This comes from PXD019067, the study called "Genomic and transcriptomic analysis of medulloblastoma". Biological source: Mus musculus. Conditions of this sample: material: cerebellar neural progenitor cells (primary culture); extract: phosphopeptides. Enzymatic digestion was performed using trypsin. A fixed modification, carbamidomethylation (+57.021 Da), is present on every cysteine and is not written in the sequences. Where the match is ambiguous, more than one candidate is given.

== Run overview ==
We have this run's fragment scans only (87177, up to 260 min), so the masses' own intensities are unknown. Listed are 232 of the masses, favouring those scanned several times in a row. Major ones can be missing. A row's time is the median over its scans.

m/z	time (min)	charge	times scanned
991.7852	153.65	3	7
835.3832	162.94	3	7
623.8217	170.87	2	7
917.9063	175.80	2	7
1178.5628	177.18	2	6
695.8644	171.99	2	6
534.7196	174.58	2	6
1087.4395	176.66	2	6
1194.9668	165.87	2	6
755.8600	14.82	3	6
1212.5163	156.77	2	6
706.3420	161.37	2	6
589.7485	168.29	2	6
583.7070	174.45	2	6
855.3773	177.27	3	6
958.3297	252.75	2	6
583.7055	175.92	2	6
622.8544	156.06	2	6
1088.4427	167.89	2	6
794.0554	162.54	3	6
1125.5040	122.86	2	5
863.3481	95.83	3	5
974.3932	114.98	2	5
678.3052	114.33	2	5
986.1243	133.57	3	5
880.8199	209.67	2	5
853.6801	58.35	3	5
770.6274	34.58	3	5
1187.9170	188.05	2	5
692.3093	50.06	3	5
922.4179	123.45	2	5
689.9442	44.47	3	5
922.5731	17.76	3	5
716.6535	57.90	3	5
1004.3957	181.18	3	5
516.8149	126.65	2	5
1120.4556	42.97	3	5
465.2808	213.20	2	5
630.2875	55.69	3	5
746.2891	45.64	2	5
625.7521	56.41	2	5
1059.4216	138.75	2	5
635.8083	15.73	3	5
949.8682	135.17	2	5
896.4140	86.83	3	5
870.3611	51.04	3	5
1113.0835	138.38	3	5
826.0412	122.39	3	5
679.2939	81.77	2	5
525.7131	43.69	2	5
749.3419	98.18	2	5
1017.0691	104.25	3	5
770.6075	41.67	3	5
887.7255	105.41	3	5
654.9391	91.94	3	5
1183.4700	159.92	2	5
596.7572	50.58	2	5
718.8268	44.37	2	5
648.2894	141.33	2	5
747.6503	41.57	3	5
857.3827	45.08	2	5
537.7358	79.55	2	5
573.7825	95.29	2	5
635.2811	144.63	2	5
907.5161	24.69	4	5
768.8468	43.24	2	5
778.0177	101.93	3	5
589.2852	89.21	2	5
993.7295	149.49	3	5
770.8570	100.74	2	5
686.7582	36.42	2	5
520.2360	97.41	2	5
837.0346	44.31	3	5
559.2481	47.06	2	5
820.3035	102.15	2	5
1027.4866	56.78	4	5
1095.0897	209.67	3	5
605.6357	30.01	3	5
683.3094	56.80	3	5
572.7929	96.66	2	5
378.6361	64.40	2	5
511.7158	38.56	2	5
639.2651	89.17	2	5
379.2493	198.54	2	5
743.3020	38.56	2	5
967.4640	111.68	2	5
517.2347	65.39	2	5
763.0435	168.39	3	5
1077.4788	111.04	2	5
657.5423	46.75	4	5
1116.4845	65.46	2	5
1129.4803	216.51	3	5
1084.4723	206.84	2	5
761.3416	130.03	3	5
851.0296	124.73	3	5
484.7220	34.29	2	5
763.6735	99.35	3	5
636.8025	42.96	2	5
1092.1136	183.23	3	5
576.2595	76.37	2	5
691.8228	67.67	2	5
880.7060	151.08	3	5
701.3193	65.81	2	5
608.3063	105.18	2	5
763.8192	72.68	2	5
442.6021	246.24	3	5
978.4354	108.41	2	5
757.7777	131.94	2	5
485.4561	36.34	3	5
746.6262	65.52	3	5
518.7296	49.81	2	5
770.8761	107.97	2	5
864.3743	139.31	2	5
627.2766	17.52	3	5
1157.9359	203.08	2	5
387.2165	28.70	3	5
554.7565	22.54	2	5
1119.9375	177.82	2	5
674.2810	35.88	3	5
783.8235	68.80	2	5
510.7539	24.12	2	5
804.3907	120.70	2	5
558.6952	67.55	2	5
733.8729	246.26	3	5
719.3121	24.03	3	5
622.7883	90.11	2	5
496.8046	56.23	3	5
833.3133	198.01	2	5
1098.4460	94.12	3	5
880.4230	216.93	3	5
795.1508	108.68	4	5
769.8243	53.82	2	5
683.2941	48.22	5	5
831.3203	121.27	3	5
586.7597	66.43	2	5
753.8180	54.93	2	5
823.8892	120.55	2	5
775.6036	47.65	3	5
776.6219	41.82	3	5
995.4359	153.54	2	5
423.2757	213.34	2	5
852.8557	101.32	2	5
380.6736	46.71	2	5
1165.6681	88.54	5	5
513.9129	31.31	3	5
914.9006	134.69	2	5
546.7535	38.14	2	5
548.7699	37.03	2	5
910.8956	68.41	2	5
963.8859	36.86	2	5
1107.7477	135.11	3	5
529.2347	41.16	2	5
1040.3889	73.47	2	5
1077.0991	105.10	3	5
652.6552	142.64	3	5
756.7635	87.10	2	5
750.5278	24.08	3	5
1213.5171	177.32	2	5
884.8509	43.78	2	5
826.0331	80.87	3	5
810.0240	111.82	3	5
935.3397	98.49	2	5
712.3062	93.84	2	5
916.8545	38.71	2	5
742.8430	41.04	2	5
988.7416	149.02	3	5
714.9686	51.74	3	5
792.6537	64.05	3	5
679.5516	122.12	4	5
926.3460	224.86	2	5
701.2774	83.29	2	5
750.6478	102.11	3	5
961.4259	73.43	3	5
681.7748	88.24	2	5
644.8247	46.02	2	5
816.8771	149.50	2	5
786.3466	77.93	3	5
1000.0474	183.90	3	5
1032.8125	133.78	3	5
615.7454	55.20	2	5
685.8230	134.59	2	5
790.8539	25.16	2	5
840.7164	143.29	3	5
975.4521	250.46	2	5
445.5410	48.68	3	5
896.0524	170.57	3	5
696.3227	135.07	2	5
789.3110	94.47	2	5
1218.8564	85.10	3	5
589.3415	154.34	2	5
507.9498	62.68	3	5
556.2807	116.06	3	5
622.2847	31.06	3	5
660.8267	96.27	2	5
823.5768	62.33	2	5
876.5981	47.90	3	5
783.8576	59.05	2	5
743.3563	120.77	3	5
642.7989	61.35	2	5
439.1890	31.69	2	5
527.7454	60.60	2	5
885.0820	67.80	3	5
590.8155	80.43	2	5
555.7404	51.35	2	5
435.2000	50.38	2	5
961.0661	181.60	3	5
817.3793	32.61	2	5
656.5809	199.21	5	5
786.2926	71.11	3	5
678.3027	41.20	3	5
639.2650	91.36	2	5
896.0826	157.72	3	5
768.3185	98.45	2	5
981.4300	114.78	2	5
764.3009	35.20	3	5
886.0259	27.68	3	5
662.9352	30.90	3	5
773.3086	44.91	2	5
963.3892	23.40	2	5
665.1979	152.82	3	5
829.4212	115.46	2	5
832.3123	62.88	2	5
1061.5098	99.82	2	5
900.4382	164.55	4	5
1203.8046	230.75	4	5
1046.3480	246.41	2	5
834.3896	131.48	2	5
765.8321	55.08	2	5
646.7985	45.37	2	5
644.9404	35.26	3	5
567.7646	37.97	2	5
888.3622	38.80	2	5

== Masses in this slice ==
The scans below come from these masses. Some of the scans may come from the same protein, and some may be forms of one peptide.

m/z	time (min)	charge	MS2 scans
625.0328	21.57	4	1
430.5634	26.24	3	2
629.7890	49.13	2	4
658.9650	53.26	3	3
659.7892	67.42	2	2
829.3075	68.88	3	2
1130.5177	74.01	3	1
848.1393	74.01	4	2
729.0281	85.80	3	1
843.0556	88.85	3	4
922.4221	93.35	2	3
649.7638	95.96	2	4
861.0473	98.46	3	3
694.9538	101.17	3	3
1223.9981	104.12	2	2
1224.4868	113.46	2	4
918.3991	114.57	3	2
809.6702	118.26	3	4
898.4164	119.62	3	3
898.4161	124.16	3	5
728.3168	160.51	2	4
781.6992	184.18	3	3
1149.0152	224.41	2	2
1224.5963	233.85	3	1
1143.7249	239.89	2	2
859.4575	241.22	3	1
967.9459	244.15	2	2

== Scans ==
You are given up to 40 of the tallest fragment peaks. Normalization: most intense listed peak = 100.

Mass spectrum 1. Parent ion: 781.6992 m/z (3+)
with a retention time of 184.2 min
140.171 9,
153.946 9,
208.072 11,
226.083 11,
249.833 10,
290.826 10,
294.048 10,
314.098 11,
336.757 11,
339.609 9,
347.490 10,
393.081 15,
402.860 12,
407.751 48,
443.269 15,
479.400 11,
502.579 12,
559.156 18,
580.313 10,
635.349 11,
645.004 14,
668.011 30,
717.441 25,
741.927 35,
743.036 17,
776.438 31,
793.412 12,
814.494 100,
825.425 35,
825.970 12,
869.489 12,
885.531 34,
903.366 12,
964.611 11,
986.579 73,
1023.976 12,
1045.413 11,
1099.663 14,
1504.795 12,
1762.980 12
Peaks accounted for: 717.441 is y6 | 814.494 is y7 | 407.751 is y7²⁺ | 885.531 is y8 | 443.269 is y8²⁺ | 986.579 is y9 | 1099.663 is y10 | 741.927 is y14²⁺ | 825.425 is y15²⁺ | 645.004 is y18³⁺ | 776.438 is y15-H3PO4²⁺ | 825.970 is y16-H3PO4²⁺ | 869.489 is y17-H3PO4²⁺ | 226.083 is b2-H2O | 393.081 is b3-H2O
Hits: {"ENS(ph)PSVS(ph)PTANITAPFGLKPR": 0.90}

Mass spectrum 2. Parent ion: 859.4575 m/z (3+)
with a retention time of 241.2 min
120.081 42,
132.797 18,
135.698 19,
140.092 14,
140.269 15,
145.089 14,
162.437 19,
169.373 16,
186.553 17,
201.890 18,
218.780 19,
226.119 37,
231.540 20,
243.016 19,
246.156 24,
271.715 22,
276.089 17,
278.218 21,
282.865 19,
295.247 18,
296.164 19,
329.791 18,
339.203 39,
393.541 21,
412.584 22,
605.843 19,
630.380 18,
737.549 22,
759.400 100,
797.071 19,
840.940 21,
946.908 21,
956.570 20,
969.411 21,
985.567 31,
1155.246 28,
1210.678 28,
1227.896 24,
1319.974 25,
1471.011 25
Peaks accounted for: 246.156 is y2 | 759.400 is y7 | 985.567 is y9 | 1210.678 is y11 | 605.843 is y11²⁺ | 339.203 is int LPQ
Hits: {"PNYPPLS(ph)PPLPLPQLLPSVTEAR": 0.45, "PNY(ph)PPLSPPLPLPQLLPSVTEAR": 0.05}

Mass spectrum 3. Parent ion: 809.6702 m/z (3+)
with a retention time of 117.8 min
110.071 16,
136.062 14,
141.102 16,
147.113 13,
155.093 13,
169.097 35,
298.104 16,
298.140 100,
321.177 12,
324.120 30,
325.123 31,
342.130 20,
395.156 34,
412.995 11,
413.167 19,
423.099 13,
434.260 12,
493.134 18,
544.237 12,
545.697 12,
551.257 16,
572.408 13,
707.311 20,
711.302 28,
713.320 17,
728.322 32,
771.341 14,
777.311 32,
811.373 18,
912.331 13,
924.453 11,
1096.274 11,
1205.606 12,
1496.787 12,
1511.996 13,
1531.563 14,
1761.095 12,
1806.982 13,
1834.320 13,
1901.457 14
Peaks accounted for: 147.113 is y1 | 321.177 is y3 | 434.260 is y4 | 551.257 is b5 | 811.373 is b7 | 924.453 is b8 | 110.071 is imm(H)
Hits: {"HQDGLPYIDDS(ph)PSSS(ph)PHLSSK": 0.45, "HQDGLPYIDDSPS(ph)SS(ph)PHLSSK": 0.15, "HQDGLPYIDDSPSS(ph)S(ph)PHLSSK": 0.10, "HQDGLPYIDDS(ph)PSS(ph)SPHLSSK": 0.10}

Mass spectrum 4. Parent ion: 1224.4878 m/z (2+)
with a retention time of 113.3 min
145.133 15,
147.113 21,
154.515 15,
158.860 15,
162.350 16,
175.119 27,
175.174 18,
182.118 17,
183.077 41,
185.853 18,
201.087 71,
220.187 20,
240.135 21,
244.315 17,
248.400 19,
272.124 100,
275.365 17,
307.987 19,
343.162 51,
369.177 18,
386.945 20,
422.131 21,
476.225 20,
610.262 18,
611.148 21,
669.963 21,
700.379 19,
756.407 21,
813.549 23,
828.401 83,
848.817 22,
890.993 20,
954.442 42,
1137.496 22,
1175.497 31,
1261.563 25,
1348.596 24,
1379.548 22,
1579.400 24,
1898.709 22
Peaks accounted for: 175.119 is y1 | 476.225 is y3 | 828.401 is y7 | 201.087 is b2 | 272.124 is b3 | 954.442 is y9-H3PO4 | 1261.563 is y12-H3PO4 | 1348.596 is y13-H3PO4 | 183.077 is b2-H2O
Hits: {"AEAENNSGVESSGYGS(ph)PGPTWDR isolated at M+1": 0.60}

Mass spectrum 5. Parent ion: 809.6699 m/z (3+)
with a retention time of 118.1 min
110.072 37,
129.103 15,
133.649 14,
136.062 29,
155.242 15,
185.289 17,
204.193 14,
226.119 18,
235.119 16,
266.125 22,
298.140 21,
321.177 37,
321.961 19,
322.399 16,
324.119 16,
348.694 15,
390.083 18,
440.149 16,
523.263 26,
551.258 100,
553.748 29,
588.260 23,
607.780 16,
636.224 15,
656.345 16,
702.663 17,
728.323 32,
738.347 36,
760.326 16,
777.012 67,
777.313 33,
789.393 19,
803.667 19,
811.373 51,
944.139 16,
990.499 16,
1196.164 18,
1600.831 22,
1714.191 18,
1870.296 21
Peaks accounted for: 321.177 is y3 | 553.748 is y10²⁺ | 266.125 is b2 | 551.258 is b5 | 811.373 is b7 | 129.103 is y1-H2O | 588.260 is y11-H3PO4²⁺ | 523.263 is a5 | 777.012 is parent-H3PO4³⁺ | 803.667 is parent-H2O³⁺ | 110.072 is imm(H)
Hits: {"HQDGLPYIDDS(ph)PSSS(ph)PHLSSK": 0.65, "HQDGLPYIDDS(ph)PSS(ph)SPHLSSK": 0.10, "HQDGLPYIDDS(ph)PS(ph)SSPHLSSK": 0.05}

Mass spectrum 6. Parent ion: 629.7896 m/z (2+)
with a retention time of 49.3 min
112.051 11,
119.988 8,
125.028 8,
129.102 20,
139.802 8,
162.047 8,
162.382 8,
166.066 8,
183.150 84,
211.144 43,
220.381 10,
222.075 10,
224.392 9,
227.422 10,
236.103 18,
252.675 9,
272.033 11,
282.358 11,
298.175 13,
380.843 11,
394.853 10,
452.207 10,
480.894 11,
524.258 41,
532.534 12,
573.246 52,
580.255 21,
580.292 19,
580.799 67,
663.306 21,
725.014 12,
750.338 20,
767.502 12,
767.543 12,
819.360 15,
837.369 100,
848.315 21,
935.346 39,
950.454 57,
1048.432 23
Peaks accounted for: 848.315 is y8 | 935.346 is y9 | 1048.432 is y10 | 573.246 is y11²⁺ | 211.144 is b2 | 663.306 is y7-H3PO4 | 750.338 is y8-H3PO4 | 837.369 is y9-H3PO4 | 950.454 is y10-H3PO4 | 524.258 is y11-H3PO4²⁺ | 183.150 is a2 | 580.799 is parent-H3PO4²⁺ | 298.175 is int PIS
Hits: {"LPISSGS(ph)TSSSR": 0.25, "LPISSGSTSS(ph)SR": 0.20, "LPISSGSTSSS(ph)R": 0.15, "LPISSGSTS(ph)SSR": 0.15}

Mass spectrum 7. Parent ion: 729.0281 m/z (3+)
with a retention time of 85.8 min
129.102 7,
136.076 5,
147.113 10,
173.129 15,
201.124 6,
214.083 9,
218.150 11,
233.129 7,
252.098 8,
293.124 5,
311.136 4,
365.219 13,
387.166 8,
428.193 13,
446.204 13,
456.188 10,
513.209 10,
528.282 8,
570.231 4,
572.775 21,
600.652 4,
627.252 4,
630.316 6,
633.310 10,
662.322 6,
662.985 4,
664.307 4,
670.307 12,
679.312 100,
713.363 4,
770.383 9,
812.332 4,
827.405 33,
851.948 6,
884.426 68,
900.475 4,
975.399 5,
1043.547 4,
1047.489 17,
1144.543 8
Peaks accounted for: 147.113 is y1 | 1043.547 is y10 | 633.310 is y18³⁺ | 662.322 is y19³⁺ | 201.124 is b2 | 664.307 is b13²⁺ | 129.102 is y1-H2O | 770.383 is y14-H2O²⁺ | 851.948 is y17-H3PO4²⁺ | 900.475 is y18-H3PO4²⁺ | 173.129 is a2
Hits: {"TVSPGSVS(ph)PIHGQGQAVENLK": 0.75, "TVSPGS(ph)VSPIHGQGQAVENLK": 0.15}

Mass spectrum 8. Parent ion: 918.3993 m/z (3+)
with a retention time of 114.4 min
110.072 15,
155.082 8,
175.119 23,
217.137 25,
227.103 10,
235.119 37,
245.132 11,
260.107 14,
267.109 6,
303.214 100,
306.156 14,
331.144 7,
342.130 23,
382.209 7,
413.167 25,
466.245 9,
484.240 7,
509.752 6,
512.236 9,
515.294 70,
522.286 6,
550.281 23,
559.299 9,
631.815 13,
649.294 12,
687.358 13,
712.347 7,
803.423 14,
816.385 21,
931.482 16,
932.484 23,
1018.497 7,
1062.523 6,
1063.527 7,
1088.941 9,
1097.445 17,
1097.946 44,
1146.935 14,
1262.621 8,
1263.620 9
Peaks accounted for: 245.132 is b2 | 550.281 is b5 | 803.423 is b8 | 931.482 is b9 | 466.245 is b9²⁺ | 1062.523 is b10 | 217.137 is a2 | 522.286 is a5 | 110.072 is imm(H) | 1063.527 is b10 iso1
Hits: {"MLPHAPGVQMQAIPEDAVHEDS(ph)GDE": 0.60}

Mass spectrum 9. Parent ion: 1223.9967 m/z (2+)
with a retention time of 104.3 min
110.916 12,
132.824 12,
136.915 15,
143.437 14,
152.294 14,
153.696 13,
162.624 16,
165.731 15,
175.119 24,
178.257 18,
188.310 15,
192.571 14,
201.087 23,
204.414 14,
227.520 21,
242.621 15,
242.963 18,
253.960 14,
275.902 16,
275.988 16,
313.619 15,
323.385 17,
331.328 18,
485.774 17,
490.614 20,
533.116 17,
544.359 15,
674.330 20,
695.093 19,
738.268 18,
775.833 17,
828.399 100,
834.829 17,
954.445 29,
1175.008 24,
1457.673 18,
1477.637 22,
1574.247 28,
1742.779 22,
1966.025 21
Peaks accounted for: 175.119 is y1 | 674.330 is y5 | 828.399 is y7 | 201.087 is b2 | 954.445 is y9-H3PO4 | 1477.637 is y14-H3PO4 | 1175.008 is parent-H3PO4²⁺
Hits: {"AEAENNSGVESSGYGS(ph)PGPTWDR": 0.90}

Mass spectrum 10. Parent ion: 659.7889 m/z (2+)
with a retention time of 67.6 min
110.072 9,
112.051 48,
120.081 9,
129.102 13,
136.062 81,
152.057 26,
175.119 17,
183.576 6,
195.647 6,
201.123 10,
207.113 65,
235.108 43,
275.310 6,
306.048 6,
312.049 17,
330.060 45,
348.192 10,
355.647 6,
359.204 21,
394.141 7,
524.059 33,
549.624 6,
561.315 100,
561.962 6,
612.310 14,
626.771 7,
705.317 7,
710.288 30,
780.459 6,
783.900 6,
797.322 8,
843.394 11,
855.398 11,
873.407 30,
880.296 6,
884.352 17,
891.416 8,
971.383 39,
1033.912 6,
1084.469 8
Peaks accounted for: 175.119 is y1 | 359.204 is y3 | 710.288 is y6 | 355.647 is y6²⁺ | 797.322 is y7 | 884.352 is y8 | 971.383 is y9 | 1084.469 is y10 | 235.108 is b2 | 348.192 is b3 | 612.310 is y6-H3PO4 | 873.407 is y9-H3PO4 | 207.113 is a2 | 120.081 is imm(F)
Hits: {"SFISSSPSS(ph)PSR": 0.80, "SFISSSPS(ph)SPSR": 0.20}

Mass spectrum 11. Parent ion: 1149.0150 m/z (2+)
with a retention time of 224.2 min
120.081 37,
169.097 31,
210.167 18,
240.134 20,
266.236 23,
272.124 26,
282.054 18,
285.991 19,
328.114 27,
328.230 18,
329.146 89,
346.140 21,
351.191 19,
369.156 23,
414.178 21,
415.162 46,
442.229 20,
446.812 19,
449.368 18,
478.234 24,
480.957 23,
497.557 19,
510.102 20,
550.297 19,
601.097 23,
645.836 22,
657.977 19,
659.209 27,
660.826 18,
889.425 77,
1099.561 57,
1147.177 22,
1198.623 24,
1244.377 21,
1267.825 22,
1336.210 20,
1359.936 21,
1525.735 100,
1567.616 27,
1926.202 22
Peaks accounted for: 478.234 is y4 | 889.425 is y8 | 1099.561 is y10 | 1198.623 is y11 | 1525.735 is y14 | 659.209 is b5 | 328.114 is int PDD | 120.081 is imm(F)
Hits: {"QSS(ph)FEIPDDVPLPAGWEMAK": 0.50, "QS(ph)SFEIPDDVPLPAGWEMAK": 0.35}

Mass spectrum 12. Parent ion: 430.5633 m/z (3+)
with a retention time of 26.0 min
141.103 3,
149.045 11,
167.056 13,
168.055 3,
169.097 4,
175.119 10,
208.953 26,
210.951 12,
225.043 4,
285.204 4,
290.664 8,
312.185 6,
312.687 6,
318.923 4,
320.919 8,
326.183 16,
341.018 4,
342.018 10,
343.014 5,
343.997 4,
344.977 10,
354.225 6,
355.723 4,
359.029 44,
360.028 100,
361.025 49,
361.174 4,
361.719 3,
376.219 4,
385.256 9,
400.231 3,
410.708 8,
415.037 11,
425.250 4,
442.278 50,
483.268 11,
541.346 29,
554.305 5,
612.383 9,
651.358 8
Peaks accounted for: 175.119 is y1 | 385.256 is y3 | 442.278 is y4 | 541.346 is y5 | 612.383 is y6 | 285.204 is b2 | 425.250 is y4-NH3 | 354.225 is b3-H3PO4 | 483.268 is b4-H3PO4 | 290.664 is b5-H3PO4²⁺ | 651.358 is b6-H3PO4 | 326.183 is b6-H3PO4²⁺
Hits: {"RKS(ph)EPAVGPLR": 0.99}

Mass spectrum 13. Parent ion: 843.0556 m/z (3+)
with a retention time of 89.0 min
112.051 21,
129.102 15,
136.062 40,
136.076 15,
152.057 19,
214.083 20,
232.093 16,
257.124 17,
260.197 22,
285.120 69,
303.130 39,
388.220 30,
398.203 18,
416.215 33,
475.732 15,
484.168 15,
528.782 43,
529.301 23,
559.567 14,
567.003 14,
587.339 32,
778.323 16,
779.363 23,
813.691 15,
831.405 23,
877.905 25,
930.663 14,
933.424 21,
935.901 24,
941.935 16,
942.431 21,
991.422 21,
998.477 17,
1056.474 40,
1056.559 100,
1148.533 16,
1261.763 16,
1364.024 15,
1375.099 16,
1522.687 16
Peaks accounted for: 260.197 is y2 | 587.339 is y5 | 831.405 is y7 | 1056.559 is y9 | 528.782 is y9²⁺ | 935.901 is y16²⁺ | 1056.474 is y18²⁺ | 1148.533 is y20²⁺ | 232.093 is b3 | 303.130 is b4 | 416.215 is b5 | 529.301 is b6 | 129.102 is y1-H2O | 779.363 is y14-H3PO4²⁺ | 991.422 is y17-NH3²⁺ | 214.083 is b3-H2O | 285.120 is b4-H2O | 398.203 is b5-H2O | 388.220 is a5
Hits: {"SGSALLQSQSS(ph)TEDPKDEPTELK": 0.35, "SGSALLQSQS(ph)STEDPKDEPTELK": 0.30, "SGSALLQSQSST(ph)EDPKDEPTELK": 0.20, "SGSALLQS(ph)QSSTEDPKDEPTELK": 0.05}

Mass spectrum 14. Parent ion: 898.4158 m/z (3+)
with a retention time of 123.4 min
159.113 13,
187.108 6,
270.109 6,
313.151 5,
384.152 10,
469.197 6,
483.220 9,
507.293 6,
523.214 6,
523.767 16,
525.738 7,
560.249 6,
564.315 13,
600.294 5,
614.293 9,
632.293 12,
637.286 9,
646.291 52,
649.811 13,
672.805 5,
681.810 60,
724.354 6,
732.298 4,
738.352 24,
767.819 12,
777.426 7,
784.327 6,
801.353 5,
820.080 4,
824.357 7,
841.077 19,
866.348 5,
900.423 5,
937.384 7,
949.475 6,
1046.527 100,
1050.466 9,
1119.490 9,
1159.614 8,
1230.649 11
Peaks accounted for: 866.348 is y9 | 937.384 is y10 | 1050.466 is y11 | 738.352 is b13²⁺
Hits: {"EERLAPLQQS(ph)ATAPALATGCSSGSNP": 0.20, "EERLAPLQQSAT(ph)APALATGCSSGSNP": 0.15, "EERLAPLQQSATAPALATGCSSGS(ph)NP": 0.10, "EERLAPLQQSATAPALATGCS(ph)SGSNP": 0.05}

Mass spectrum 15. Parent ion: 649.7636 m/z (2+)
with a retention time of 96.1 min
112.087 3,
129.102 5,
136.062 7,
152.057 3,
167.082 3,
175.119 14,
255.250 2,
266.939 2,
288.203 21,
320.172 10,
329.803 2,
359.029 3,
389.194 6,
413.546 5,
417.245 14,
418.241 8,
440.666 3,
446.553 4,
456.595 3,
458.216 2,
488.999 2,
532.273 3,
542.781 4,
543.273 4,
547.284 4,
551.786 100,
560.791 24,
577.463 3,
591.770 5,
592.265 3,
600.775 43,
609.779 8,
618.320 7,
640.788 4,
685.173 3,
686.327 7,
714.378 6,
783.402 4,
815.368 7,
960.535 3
Peaks accounted for: 175.119 is y1 | 288.203 is y2 | 417.245 is y3 | 532.273 is y4 | 320.172 is b2 | 714.378 is y6-H3PO4 | 389.194 is b3-H3PO4 | 600.775 is parent-H3PO4²⁺ | 112.087 is imm(R-NH3)
Hits: {"RYS(ph)S(ph)LDELR": 0.99}

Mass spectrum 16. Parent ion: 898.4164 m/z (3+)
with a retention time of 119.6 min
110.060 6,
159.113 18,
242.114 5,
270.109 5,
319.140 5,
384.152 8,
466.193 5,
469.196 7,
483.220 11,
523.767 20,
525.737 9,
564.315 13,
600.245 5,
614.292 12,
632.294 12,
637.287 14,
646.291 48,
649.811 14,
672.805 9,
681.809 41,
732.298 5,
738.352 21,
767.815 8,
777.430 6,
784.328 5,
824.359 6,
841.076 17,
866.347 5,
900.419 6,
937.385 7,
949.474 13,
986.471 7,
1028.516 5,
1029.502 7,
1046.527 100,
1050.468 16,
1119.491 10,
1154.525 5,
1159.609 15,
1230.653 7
Peaks accounted for: 866.347 is y9 | 937.385 is y10 | 1050.468 is y11 | 738.352 is b13²⁺
Hits: {"EERLAPLQQS(ph)ATAPALATGCSSGSNP": 0.20, "EERLAPLQQSAT(ph)APALATGCSSGSNP": 0.15, "EERLAPLQQSATAPALATGCSSGS(ph)NP": 0.10, "EERLAPLQQSATAPALATGCS(ph)SGSNP": 0.05}

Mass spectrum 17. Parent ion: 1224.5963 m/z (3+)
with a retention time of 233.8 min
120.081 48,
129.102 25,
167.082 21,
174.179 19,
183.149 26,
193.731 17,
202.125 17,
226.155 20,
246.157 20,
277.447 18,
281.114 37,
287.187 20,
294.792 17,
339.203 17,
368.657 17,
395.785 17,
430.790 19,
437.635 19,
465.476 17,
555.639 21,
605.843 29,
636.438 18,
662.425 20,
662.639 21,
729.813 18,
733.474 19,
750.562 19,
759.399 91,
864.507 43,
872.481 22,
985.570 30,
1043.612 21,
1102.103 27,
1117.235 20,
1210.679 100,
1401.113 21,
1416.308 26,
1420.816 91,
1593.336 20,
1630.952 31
Peaks accounted for: 246.157 is y2 | 759.399 is y7 | 872.481 is y8 | 985.570 is y9 | 1210.679 is y11 | 605.843 is y11²⁺ | 1420.816 is y13 | 1630.952 is y15 | 864.507 is y16²⁺ | 226.155 is int PK | 339.203 is int LPQ | 662.425 is int PLPQLL
Hits: {"SGSCSS(ph)PQPKPNYPPLS(ph)PPLPLPQLLPSVTEAR": 0.25, "SGSCS(ph)S(ph)PQPKPNYPPLSPPLPLPQLLPSVTEAR": 0.10, "SGSCS(ph)SPQPKPNYPPLS(ph)PPLPLPQLLPSVTEAR": 0.10, "SGS(ph)CSS(ph)PQPKPNYPPLSPPLPLPQLLPSVTEAR": 0.10}

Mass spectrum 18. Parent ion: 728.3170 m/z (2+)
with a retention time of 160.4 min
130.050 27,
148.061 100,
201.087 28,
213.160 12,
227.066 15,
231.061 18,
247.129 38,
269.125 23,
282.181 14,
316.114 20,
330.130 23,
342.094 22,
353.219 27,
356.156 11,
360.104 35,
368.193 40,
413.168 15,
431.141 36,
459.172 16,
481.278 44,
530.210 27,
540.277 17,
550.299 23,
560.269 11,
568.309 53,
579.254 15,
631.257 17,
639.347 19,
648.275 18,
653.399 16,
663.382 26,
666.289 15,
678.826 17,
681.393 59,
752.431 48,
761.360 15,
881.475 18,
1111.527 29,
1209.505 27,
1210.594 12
Peaks accounted for: 148.061 is y1 | 247.129 is y2 | 213.160 is b2 | 579.254 is b5 | 666.289 is b6 | 1209.505 is b11 | 130.050 is y1-H2O | 459.172 is y4-H2O | 282.181 is b3-H3PO4 | 353.219 is b4-H3PO4 | 481.278 is b5-H3PO4 | 568.309 is b6-H3PO4 | 648.275 is b6-H2O | 681.393 is b7-H3PO4 | 761.360 is b7-H2O | 752.431 is b8-H3PO4 | 881.475 is b9-H3PO4 | 1111.527 is b11-H3PO4 | 1210.594 is b12-H3PO4 | 201.087 is int AE | 231.061 is int DD | 316.114 is int AED | 330.130 is int DDV | 342.094 is int EDD-H2O | 360.104 is int EDD | 431.141 is int AEDD
Hits: {"IVS(ph)AQSLAEDDVE": 0.99}

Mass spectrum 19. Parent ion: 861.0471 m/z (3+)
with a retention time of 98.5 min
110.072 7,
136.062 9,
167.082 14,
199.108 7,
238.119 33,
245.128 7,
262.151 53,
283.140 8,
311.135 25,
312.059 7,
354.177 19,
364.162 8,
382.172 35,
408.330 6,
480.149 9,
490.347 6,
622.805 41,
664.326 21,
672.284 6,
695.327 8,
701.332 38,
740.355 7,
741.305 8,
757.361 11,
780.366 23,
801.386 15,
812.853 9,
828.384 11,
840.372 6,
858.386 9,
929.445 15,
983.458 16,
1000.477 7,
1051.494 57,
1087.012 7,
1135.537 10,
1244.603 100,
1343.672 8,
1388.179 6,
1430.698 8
Peaks accounted for: 262.151 is y2 | 664.326 is y6 | 801.386 is y7 | 929.445 is y8 | 1000.477 is y9 | 1244.603 is y11 | 622.805 is y11²⁺ | 1343.672 is y12 | 1430.698 is y13 | 1051.494 is y19²⁺ | 1087.012 is y20²⁺ | 1135.537 is y21²⁺ | 757.361 is y21³⁺ | 312.059 is b3 | 480.149 is b5 | 983.458 is y9-NH3 | 311.135 is b4-H3PO4 | 382.172 is b5-H3PO4 | 828.384 is parent-H3PO4³⁺ | 245.128 is int PF | 672.284 is int PETTNE | 110.072 is imm(H)
Hits: {"SGS(ph)PAPETTNESVPFAQHSSLDSR": 0.85, "S(ph)GSPAPETTNESVPFAQHSSLDSR": 0.15}

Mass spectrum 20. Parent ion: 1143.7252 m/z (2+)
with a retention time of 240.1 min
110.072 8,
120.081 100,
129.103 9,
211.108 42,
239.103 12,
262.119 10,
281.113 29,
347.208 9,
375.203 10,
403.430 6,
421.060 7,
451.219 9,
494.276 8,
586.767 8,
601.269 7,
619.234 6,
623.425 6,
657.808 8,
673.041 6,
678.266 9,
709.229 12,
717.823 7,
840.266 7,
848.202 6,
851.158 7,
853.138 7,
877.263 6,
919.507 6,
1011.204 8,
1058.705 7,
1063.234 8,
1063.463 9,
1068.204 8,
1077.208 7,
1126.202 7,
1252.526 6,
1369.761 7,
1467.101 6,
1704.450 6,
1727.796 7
Peaks accounted for: no assignments
Hits: unassigned

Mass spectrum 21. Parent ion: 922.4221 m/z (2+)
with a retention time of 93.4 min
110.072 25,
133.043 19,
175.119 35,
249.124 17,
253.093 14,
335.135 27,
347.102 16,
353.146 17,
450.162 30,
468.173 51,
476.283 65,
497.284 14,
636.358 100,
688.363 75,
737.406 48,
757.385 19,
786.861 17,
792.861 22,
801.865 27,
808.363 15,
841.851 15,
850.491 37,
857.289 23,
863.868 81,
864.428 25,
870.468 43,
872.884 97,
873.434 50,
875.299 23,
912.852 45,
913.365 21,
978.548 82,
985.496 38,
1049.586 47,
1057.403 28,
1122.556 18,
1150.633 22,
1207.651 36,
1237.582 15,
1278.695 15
Peaks accounted for: 175.119 is y1 | 636.358 is y5 | 737.406 is y6 | 850.491 is y7 | 978.548 is y9 | 1049.586 is y10 | 1150.633 is y11 | 1207.651 is y12 | 1278.695 is y13 | 688.363 is y14-H2O²⁺ | 353.146 is b4-H3PO4 | 468.173 is b5-H3PO4 | 873.434 is parent-H3PO4²⁺ | 110.072 is imm(H)
Hits: {"(pyro)-QAST(ph)DAGTAGALTPQHVR": 0.70, "(pyro)-QAS(ph)TDAGTAGALTPQHVR": 0.25}

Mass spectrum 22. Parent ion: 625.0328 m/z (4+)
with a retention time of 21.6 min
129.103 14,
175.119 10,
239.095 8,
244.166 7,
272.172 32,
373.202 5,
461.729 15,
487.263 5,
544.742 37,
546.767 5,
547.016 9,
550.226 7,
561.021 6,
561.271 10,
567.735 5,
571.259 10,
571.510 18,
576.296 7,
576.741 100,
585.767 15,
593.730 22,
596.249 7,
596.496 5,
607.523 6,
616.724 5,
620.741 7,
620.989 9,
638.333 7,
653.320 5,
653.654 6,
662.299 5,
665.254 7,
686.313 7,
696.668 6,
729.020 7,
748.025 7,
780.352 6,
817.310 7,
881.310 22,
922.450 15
Peaks accounted for: 175.119 is y1 | 922.450 is y10 | 461.729 is y10²⁺ | 638.333 is y13²⁺ | 662.299 is y18³⁺ | 571.259 is y21⁴⁺ | 780.352 is y22³⁺ | 571.510 is y21⁴⁺ iso1
Hits: {"ASGPEACRPES(ph)PQKPGGHEAAGAR": 0.75, "AS(ph)GPEACRPESPQKPGGHEAAGAR": 0.15}

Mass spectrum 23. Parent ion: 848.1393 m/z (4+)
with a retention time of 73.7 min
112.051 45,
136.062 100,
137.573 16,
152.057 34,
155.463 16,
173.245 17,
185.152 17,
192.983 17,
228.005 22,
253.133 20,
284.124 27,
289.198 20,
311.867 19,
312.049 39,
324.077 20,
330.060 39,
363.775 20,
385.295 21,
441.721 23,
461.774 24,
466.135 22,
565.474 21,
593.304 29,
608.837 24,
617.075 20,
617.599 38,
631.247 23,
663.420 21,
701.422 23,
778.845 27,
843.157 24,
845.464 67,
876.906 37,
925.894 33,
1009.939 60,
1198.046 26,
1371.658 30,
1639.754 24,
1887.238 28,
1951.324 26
Peaks accounted for: 925.894 is y17²⁺ | 617.599 is y17³⁺ | 1009.939 is y19²⁺ | 845.464 is b9 | 593.304 is b13²⁺ | 1371.658 is b15 | 778.845 is y15-H3PO4²⁺ | 876.906 is y17-H3PO4²⁺ | 284.124 is int PAD
Hits: {"ASAPRPPPAPADGADPAPVEESEARPDGEGSPS(ph)K": 0.35, "ASAPRPPPAPADGADPAPVEESEARPDGEGS(ph)PSK": 0.25}

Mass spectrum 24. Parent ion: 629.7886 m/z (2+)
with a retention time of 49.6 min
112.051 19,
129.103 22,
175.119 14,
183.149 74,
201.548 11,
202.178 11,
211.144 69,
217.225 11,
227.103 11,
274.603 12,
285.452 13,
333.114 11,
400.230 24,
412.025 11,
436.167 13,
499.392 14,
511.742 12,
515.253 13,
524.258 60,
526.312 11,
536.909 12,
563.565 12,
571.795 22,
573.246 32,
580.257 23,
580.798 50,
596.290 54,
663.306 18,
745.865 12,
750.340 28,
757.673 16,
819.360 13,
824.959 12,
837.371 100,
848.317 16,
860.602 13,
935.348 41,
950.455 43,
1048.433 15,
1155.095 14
Peaks accounted for: 175.119 is y1 | 848.317 is y8 | 935.348 is y9 | 1048.433 is y10 | 573.246 is y11²⁺ | 211.144 is b2 | 663.306 is y7-H3PO4 | 750.340 is y8-H3PO4 | 837.371 is y9-H3PO4 | 950.455 is y10-H3PO4 | 524.258 is y11-H3PO4²⁺ | 183.149 is a2 | 580.798 is parent-H3PO4²⁺
Hits: {"LPISSGS(ph)TSSSR": 0.30, "LPISSGSTS(ph)SSR": 0.20, "LPISSGSTSSS(ph)R": 0.15, "LPISSGSTSS(ph)SR": 0.15}

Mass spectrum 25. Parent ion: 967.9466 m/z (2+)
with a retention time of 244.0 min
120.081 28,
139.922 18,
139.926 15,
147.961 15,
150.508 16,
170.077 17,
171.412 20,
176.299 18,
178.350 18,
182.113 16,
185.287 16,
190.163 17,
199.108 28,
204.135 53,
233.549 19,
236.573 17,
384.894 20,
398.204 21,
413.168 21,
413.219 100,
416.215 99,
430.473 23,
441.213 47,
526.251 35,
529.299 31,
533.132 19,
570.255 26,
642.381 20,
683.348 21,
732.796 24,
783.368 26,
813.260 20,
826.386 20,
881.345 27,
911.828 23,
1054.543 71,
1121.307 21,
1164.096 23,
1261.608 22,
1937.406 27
Peaks accounted for: 204.135 is y2 | 416.215 is y4 | 529.299 is y5 | 642.381 is y6 | 1054.543 is y10 | 881.345 is b7 | 398.204 is y4-H2O | 441.213 is b4-H3PO4 | 570.255 is b5-H3PO4 | 783.368 is b7-H3PO4 | 413.168 is int PEGE | 526.251 is int PEGEL | 120.081 is imm(F)
Hits: {"(pyro)-QFS(ph)LENVPEGELLPDGK": 0.90}

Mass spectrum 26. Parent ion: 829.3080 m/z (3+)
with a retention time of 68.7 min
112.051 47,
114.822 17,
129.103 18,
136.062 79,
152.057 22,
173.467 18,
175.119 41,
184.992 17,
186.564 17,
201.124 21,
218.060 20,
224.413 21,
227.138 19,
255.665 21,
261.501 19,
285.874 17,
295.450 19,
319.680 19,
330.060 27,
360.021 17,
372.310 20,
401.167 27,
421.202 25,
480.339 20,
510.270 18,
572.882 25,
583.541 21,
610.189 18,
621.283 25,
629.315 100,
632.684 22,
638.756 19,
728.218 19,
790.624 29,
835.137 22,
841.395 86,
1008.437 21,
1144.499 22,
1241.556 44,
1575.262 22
Peaks accounted for: 175.119 is y1 | 629.315 is y5 | 841.395 is y7 | 421.202 is y7²⁺ | 1144.499 is y10 | 1241.556 is y11 | 621.283 is y11²⁺ | 218.060 is b2 | 401.167 is int EPSS
Hits: {"GCNS(ph)DDNLCEPSSEPDGPYHR": 0.90}

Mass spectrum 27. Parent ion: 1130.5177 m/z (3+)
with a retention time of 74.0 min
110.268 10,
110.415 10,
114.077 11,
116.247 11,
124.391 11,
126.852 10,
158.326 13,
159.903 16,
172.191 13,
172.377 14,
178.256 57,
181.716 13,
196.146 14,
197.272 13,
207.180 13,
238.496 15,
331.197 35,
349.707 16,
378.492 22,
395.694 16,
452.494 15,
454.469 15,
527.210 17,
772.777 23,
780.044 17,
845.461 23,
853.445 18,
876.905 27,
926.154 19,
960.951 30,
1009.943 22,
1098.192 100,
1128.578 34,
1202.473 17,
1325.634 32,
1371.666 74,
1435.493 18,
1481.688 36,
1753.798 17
Peaks accounted for: 331.197 is y3 | 1009.943 is y19²⁺ | 845.461 is b9 | 1128.578 is b12 | 1371.666 is b15 | 876.905 is y17-H3PO4²⁺ | 960.951 is y19-H3PO4²⁺ | 527.210 is int PADGAD
Hits: {"ASAPRPPPAPADGADPAPVEESEARPDGEGS(ph)PSK": 0.50, "ASAPRPPPAPADGADPAPVEES(ph)EARPDGEGSPSK": 0.05}

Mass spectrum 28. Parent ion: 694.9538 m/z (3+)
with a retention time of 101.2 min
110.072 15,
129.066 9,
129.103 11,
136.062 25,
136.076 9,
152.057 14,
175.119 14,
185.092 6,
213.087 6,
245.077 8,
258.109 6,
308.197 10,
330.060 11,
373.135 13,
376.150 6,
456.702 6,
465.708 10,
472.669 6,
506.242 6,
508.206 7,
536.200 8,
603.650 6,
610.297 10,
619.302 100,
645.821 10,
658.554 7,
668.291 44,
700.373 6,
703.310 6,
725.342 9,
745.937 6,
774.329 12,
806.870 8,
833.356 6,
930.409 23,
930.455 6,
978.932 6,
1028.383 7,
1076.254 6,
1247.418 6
Peaks accounted for: 175.119 is y1 | 1028.383 is y8 | 668.291 is y11²⁺ | 774.329 is y13²⁺ | 129.066 is b2 | 258.109 is b3 | 373.135 is b4 | 536.200 is b5 | 833.356 is y7-H3PO4 | 930.409 is y8-H3PO4 | 465.708 is y8-H3PO4²⁺ | 619.302 is y11-H3PO4²⁺ | 725.342 is y13-H3PO4²⁺ | 806.870 is y14-H3PO4²⁺ | 508.206 is a5 | 185.092 is int PD-CO | 213.087 is int PD | 245.077 is int ED | 308.197 is int PPL | 376.150 is int DYP | 110.072 is imm(H) | 136.076 is imm(Y)
Hits: {"GAEDYPDPPLPHS(ph)YSSDR": 0.40, "GAEDYPDPPLPHSYS(ph)SDR": 0.30, "GAEDYPDPPLPHSYSS(ph)DR": 0.20}

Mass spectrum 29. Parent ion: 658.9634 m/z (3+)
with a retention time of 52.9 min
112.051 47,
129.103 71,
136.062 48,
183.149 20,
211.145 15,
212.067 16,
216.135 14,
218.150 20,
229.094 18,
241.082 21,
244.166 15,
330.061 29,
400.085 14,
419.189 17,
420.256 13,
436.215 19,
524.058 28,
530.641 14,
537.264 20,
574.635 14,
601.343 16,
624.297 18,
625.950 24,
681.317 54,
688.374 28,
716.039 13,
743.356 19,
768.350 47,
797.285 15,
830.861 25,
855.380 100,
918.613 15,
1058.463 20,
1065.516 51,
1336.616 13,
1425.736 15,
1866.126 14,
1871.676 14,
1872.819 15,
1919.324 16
Peaks accounted for: 436.215 is y4 | 537.264 is y5 | 624.297 is y6 | 681.317 is y7 | 768.350 is y8 | 855.380 is y9 | 1065.516 is y11 | 229.094 is b2 | 797.285 is b7 | 419.189 is y4-NH3 | 212.067 is b2-NH3
Hits: {"NNSDS(ph)AKLPISSGSTSSSR": 0.50, "NNS(ph)DSAKLPISSGSTSSSR": 0.45}

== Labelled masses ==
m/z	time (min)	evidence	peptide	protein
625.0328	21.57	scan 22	ASGPEACRPES(ph)PQKPGGHEAAGAR (site uncertain)	Ccdc88c
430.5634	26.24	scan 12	RKS(ph)EPAVGPLR	Sorbs2
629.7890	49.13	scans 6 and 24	LPISSGS(ph)TSSSR (site uncertain)	Adgrg1
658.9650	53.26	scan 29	NNSDS(ph)AKLPISSGSTSSSR (site uncertain)	Adgrg1
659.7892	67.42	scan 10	SFISSSPSS(ph)PSR (site uncertain)	Sorbs2
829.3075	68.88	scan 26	GCNS(ph)DDNLCEPSSEPDGPYHR	Ccdc88c
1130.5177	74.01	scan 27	ASAPRPPPAPADGADPAPVEESEARPDGEGS(ph)PSK (uncertain)	Bcr, if the peptide is right
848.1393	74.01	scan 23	ASAPRPPPAPADGADPAPVEESEARPDGEGSPS(ph)K (only a guess)	Bcr, if the peptide is right
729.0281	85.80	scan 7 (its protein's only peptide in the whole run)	TVSPGSVS(ph)PIHGQGQAVENLK (site uncertain)	Itsn2 (rests on one peptide)
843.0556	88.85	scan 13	SGSALLQSQSS(ph)TEDPKDEPTELK (site uncertain)	Rnf20
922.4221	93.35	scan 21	(pyro)-QAST(ph)DAGTAGALTPQHVR (site uncertain)	Yap1
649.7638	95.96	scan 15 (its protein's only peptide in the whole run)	RYS(ph)S(ph)LDELR	gag (rests on one peptide)
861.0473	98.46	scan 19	SGS(ph)PAPETTNESVPFAQHSSLDSR (site uncertain)	Setd1a
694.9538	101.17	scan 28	GAEDYPDPPLPHS(ph)YSSDR (site uncertain)	Sorbs2
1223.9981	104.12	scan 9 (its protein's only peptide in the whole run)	AEAENNSGVESSGYGS(ph)PGPTWDR	Dhx9 (or a close relative) (rests on one peptide)
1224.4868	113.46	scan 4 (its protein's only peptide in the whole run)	AEAENNSGVESSGYGS(ph)PGPTWDR isolated at M+1 (uncertain)	Dhx9 (or a close relative), if the peptide is right (rests on one peptide)
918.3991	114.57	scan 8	MLPHAPGVQMQAIPEDAVHEDS(ph)GDE (uncertain)	Hdac2, if the peptide is right
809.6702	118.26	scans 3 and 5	HQDGLPYIDDS(ph)PSSS(ph)PHLSSK (site uncertain)	Bcr
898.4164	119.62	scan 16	EERLAPLQQS(ph)ATAPALATGCSSGSNP (only a guess)	Ccdc88c, if the peptide is right
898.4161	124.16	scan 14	EERLAPLQQS(ph)ATAPALATGCSSGSNP (only a guess)	Ccdc88c, if the peptide is right
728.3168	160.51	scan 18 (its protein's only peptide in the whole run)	IVS(ph)AQSLAEDDVE	Tomm20 (rests on one peptide)
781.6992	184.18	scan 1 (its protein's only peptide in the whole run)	ENS(ph)PSVS(ph)PTANITAPFGLKPR	Lrch1 (rests on one peptide)
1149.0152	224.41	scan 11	QSS(ph)FEIPDDVPLPAGWEMAK (site uncertain)	Yap1
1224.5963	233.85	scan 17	SGSCSS(ph)PQPKPNYPPLS(ph)PPLPLPQLLPSVTEAR (only a guess)	N4bp1, if the peptide is right
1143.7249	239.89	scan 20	unknown	-
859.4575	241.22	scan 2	PNYPPLS(ph)PPLPLPQLLPSVTEAR (only a guess)	N4bp1, if the peptide is right
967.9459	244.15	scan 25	(pyro)-QFS(ph)LENVPEGELLPDGK	N4bp1

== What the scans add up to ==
- Scans 10, 12 and 28: 3 peptides of Sorbin and SH3 domain-containing protein 2 (Sorbs2, Q3UTJ2). These scans cover residues 337-347, 374-385 and 1083-1100 of its 1180 residues.
- Scans 11 and 21: 2 peptides of Transcriptional coactivator YAP1 (Yap1, P46938). These scans cover residues 92-109 and 147-166 of its 488 residues.
- Scans 22 and 26: 2 peptides of Protein Daple (Ccdc88c, Q6VGS5). These scans cover residues 1535-1555 and 1807-1830 of its 2009 residues. Scans 14 and 16 may belong here too.
- Scans 24 and 29: 2 peptides of Adhesion G-protein coupled receptor G1 (Adgrg1, Q8K209). These scans cover residues 668-686 of its 687 residues. Scan 6 may belong here too.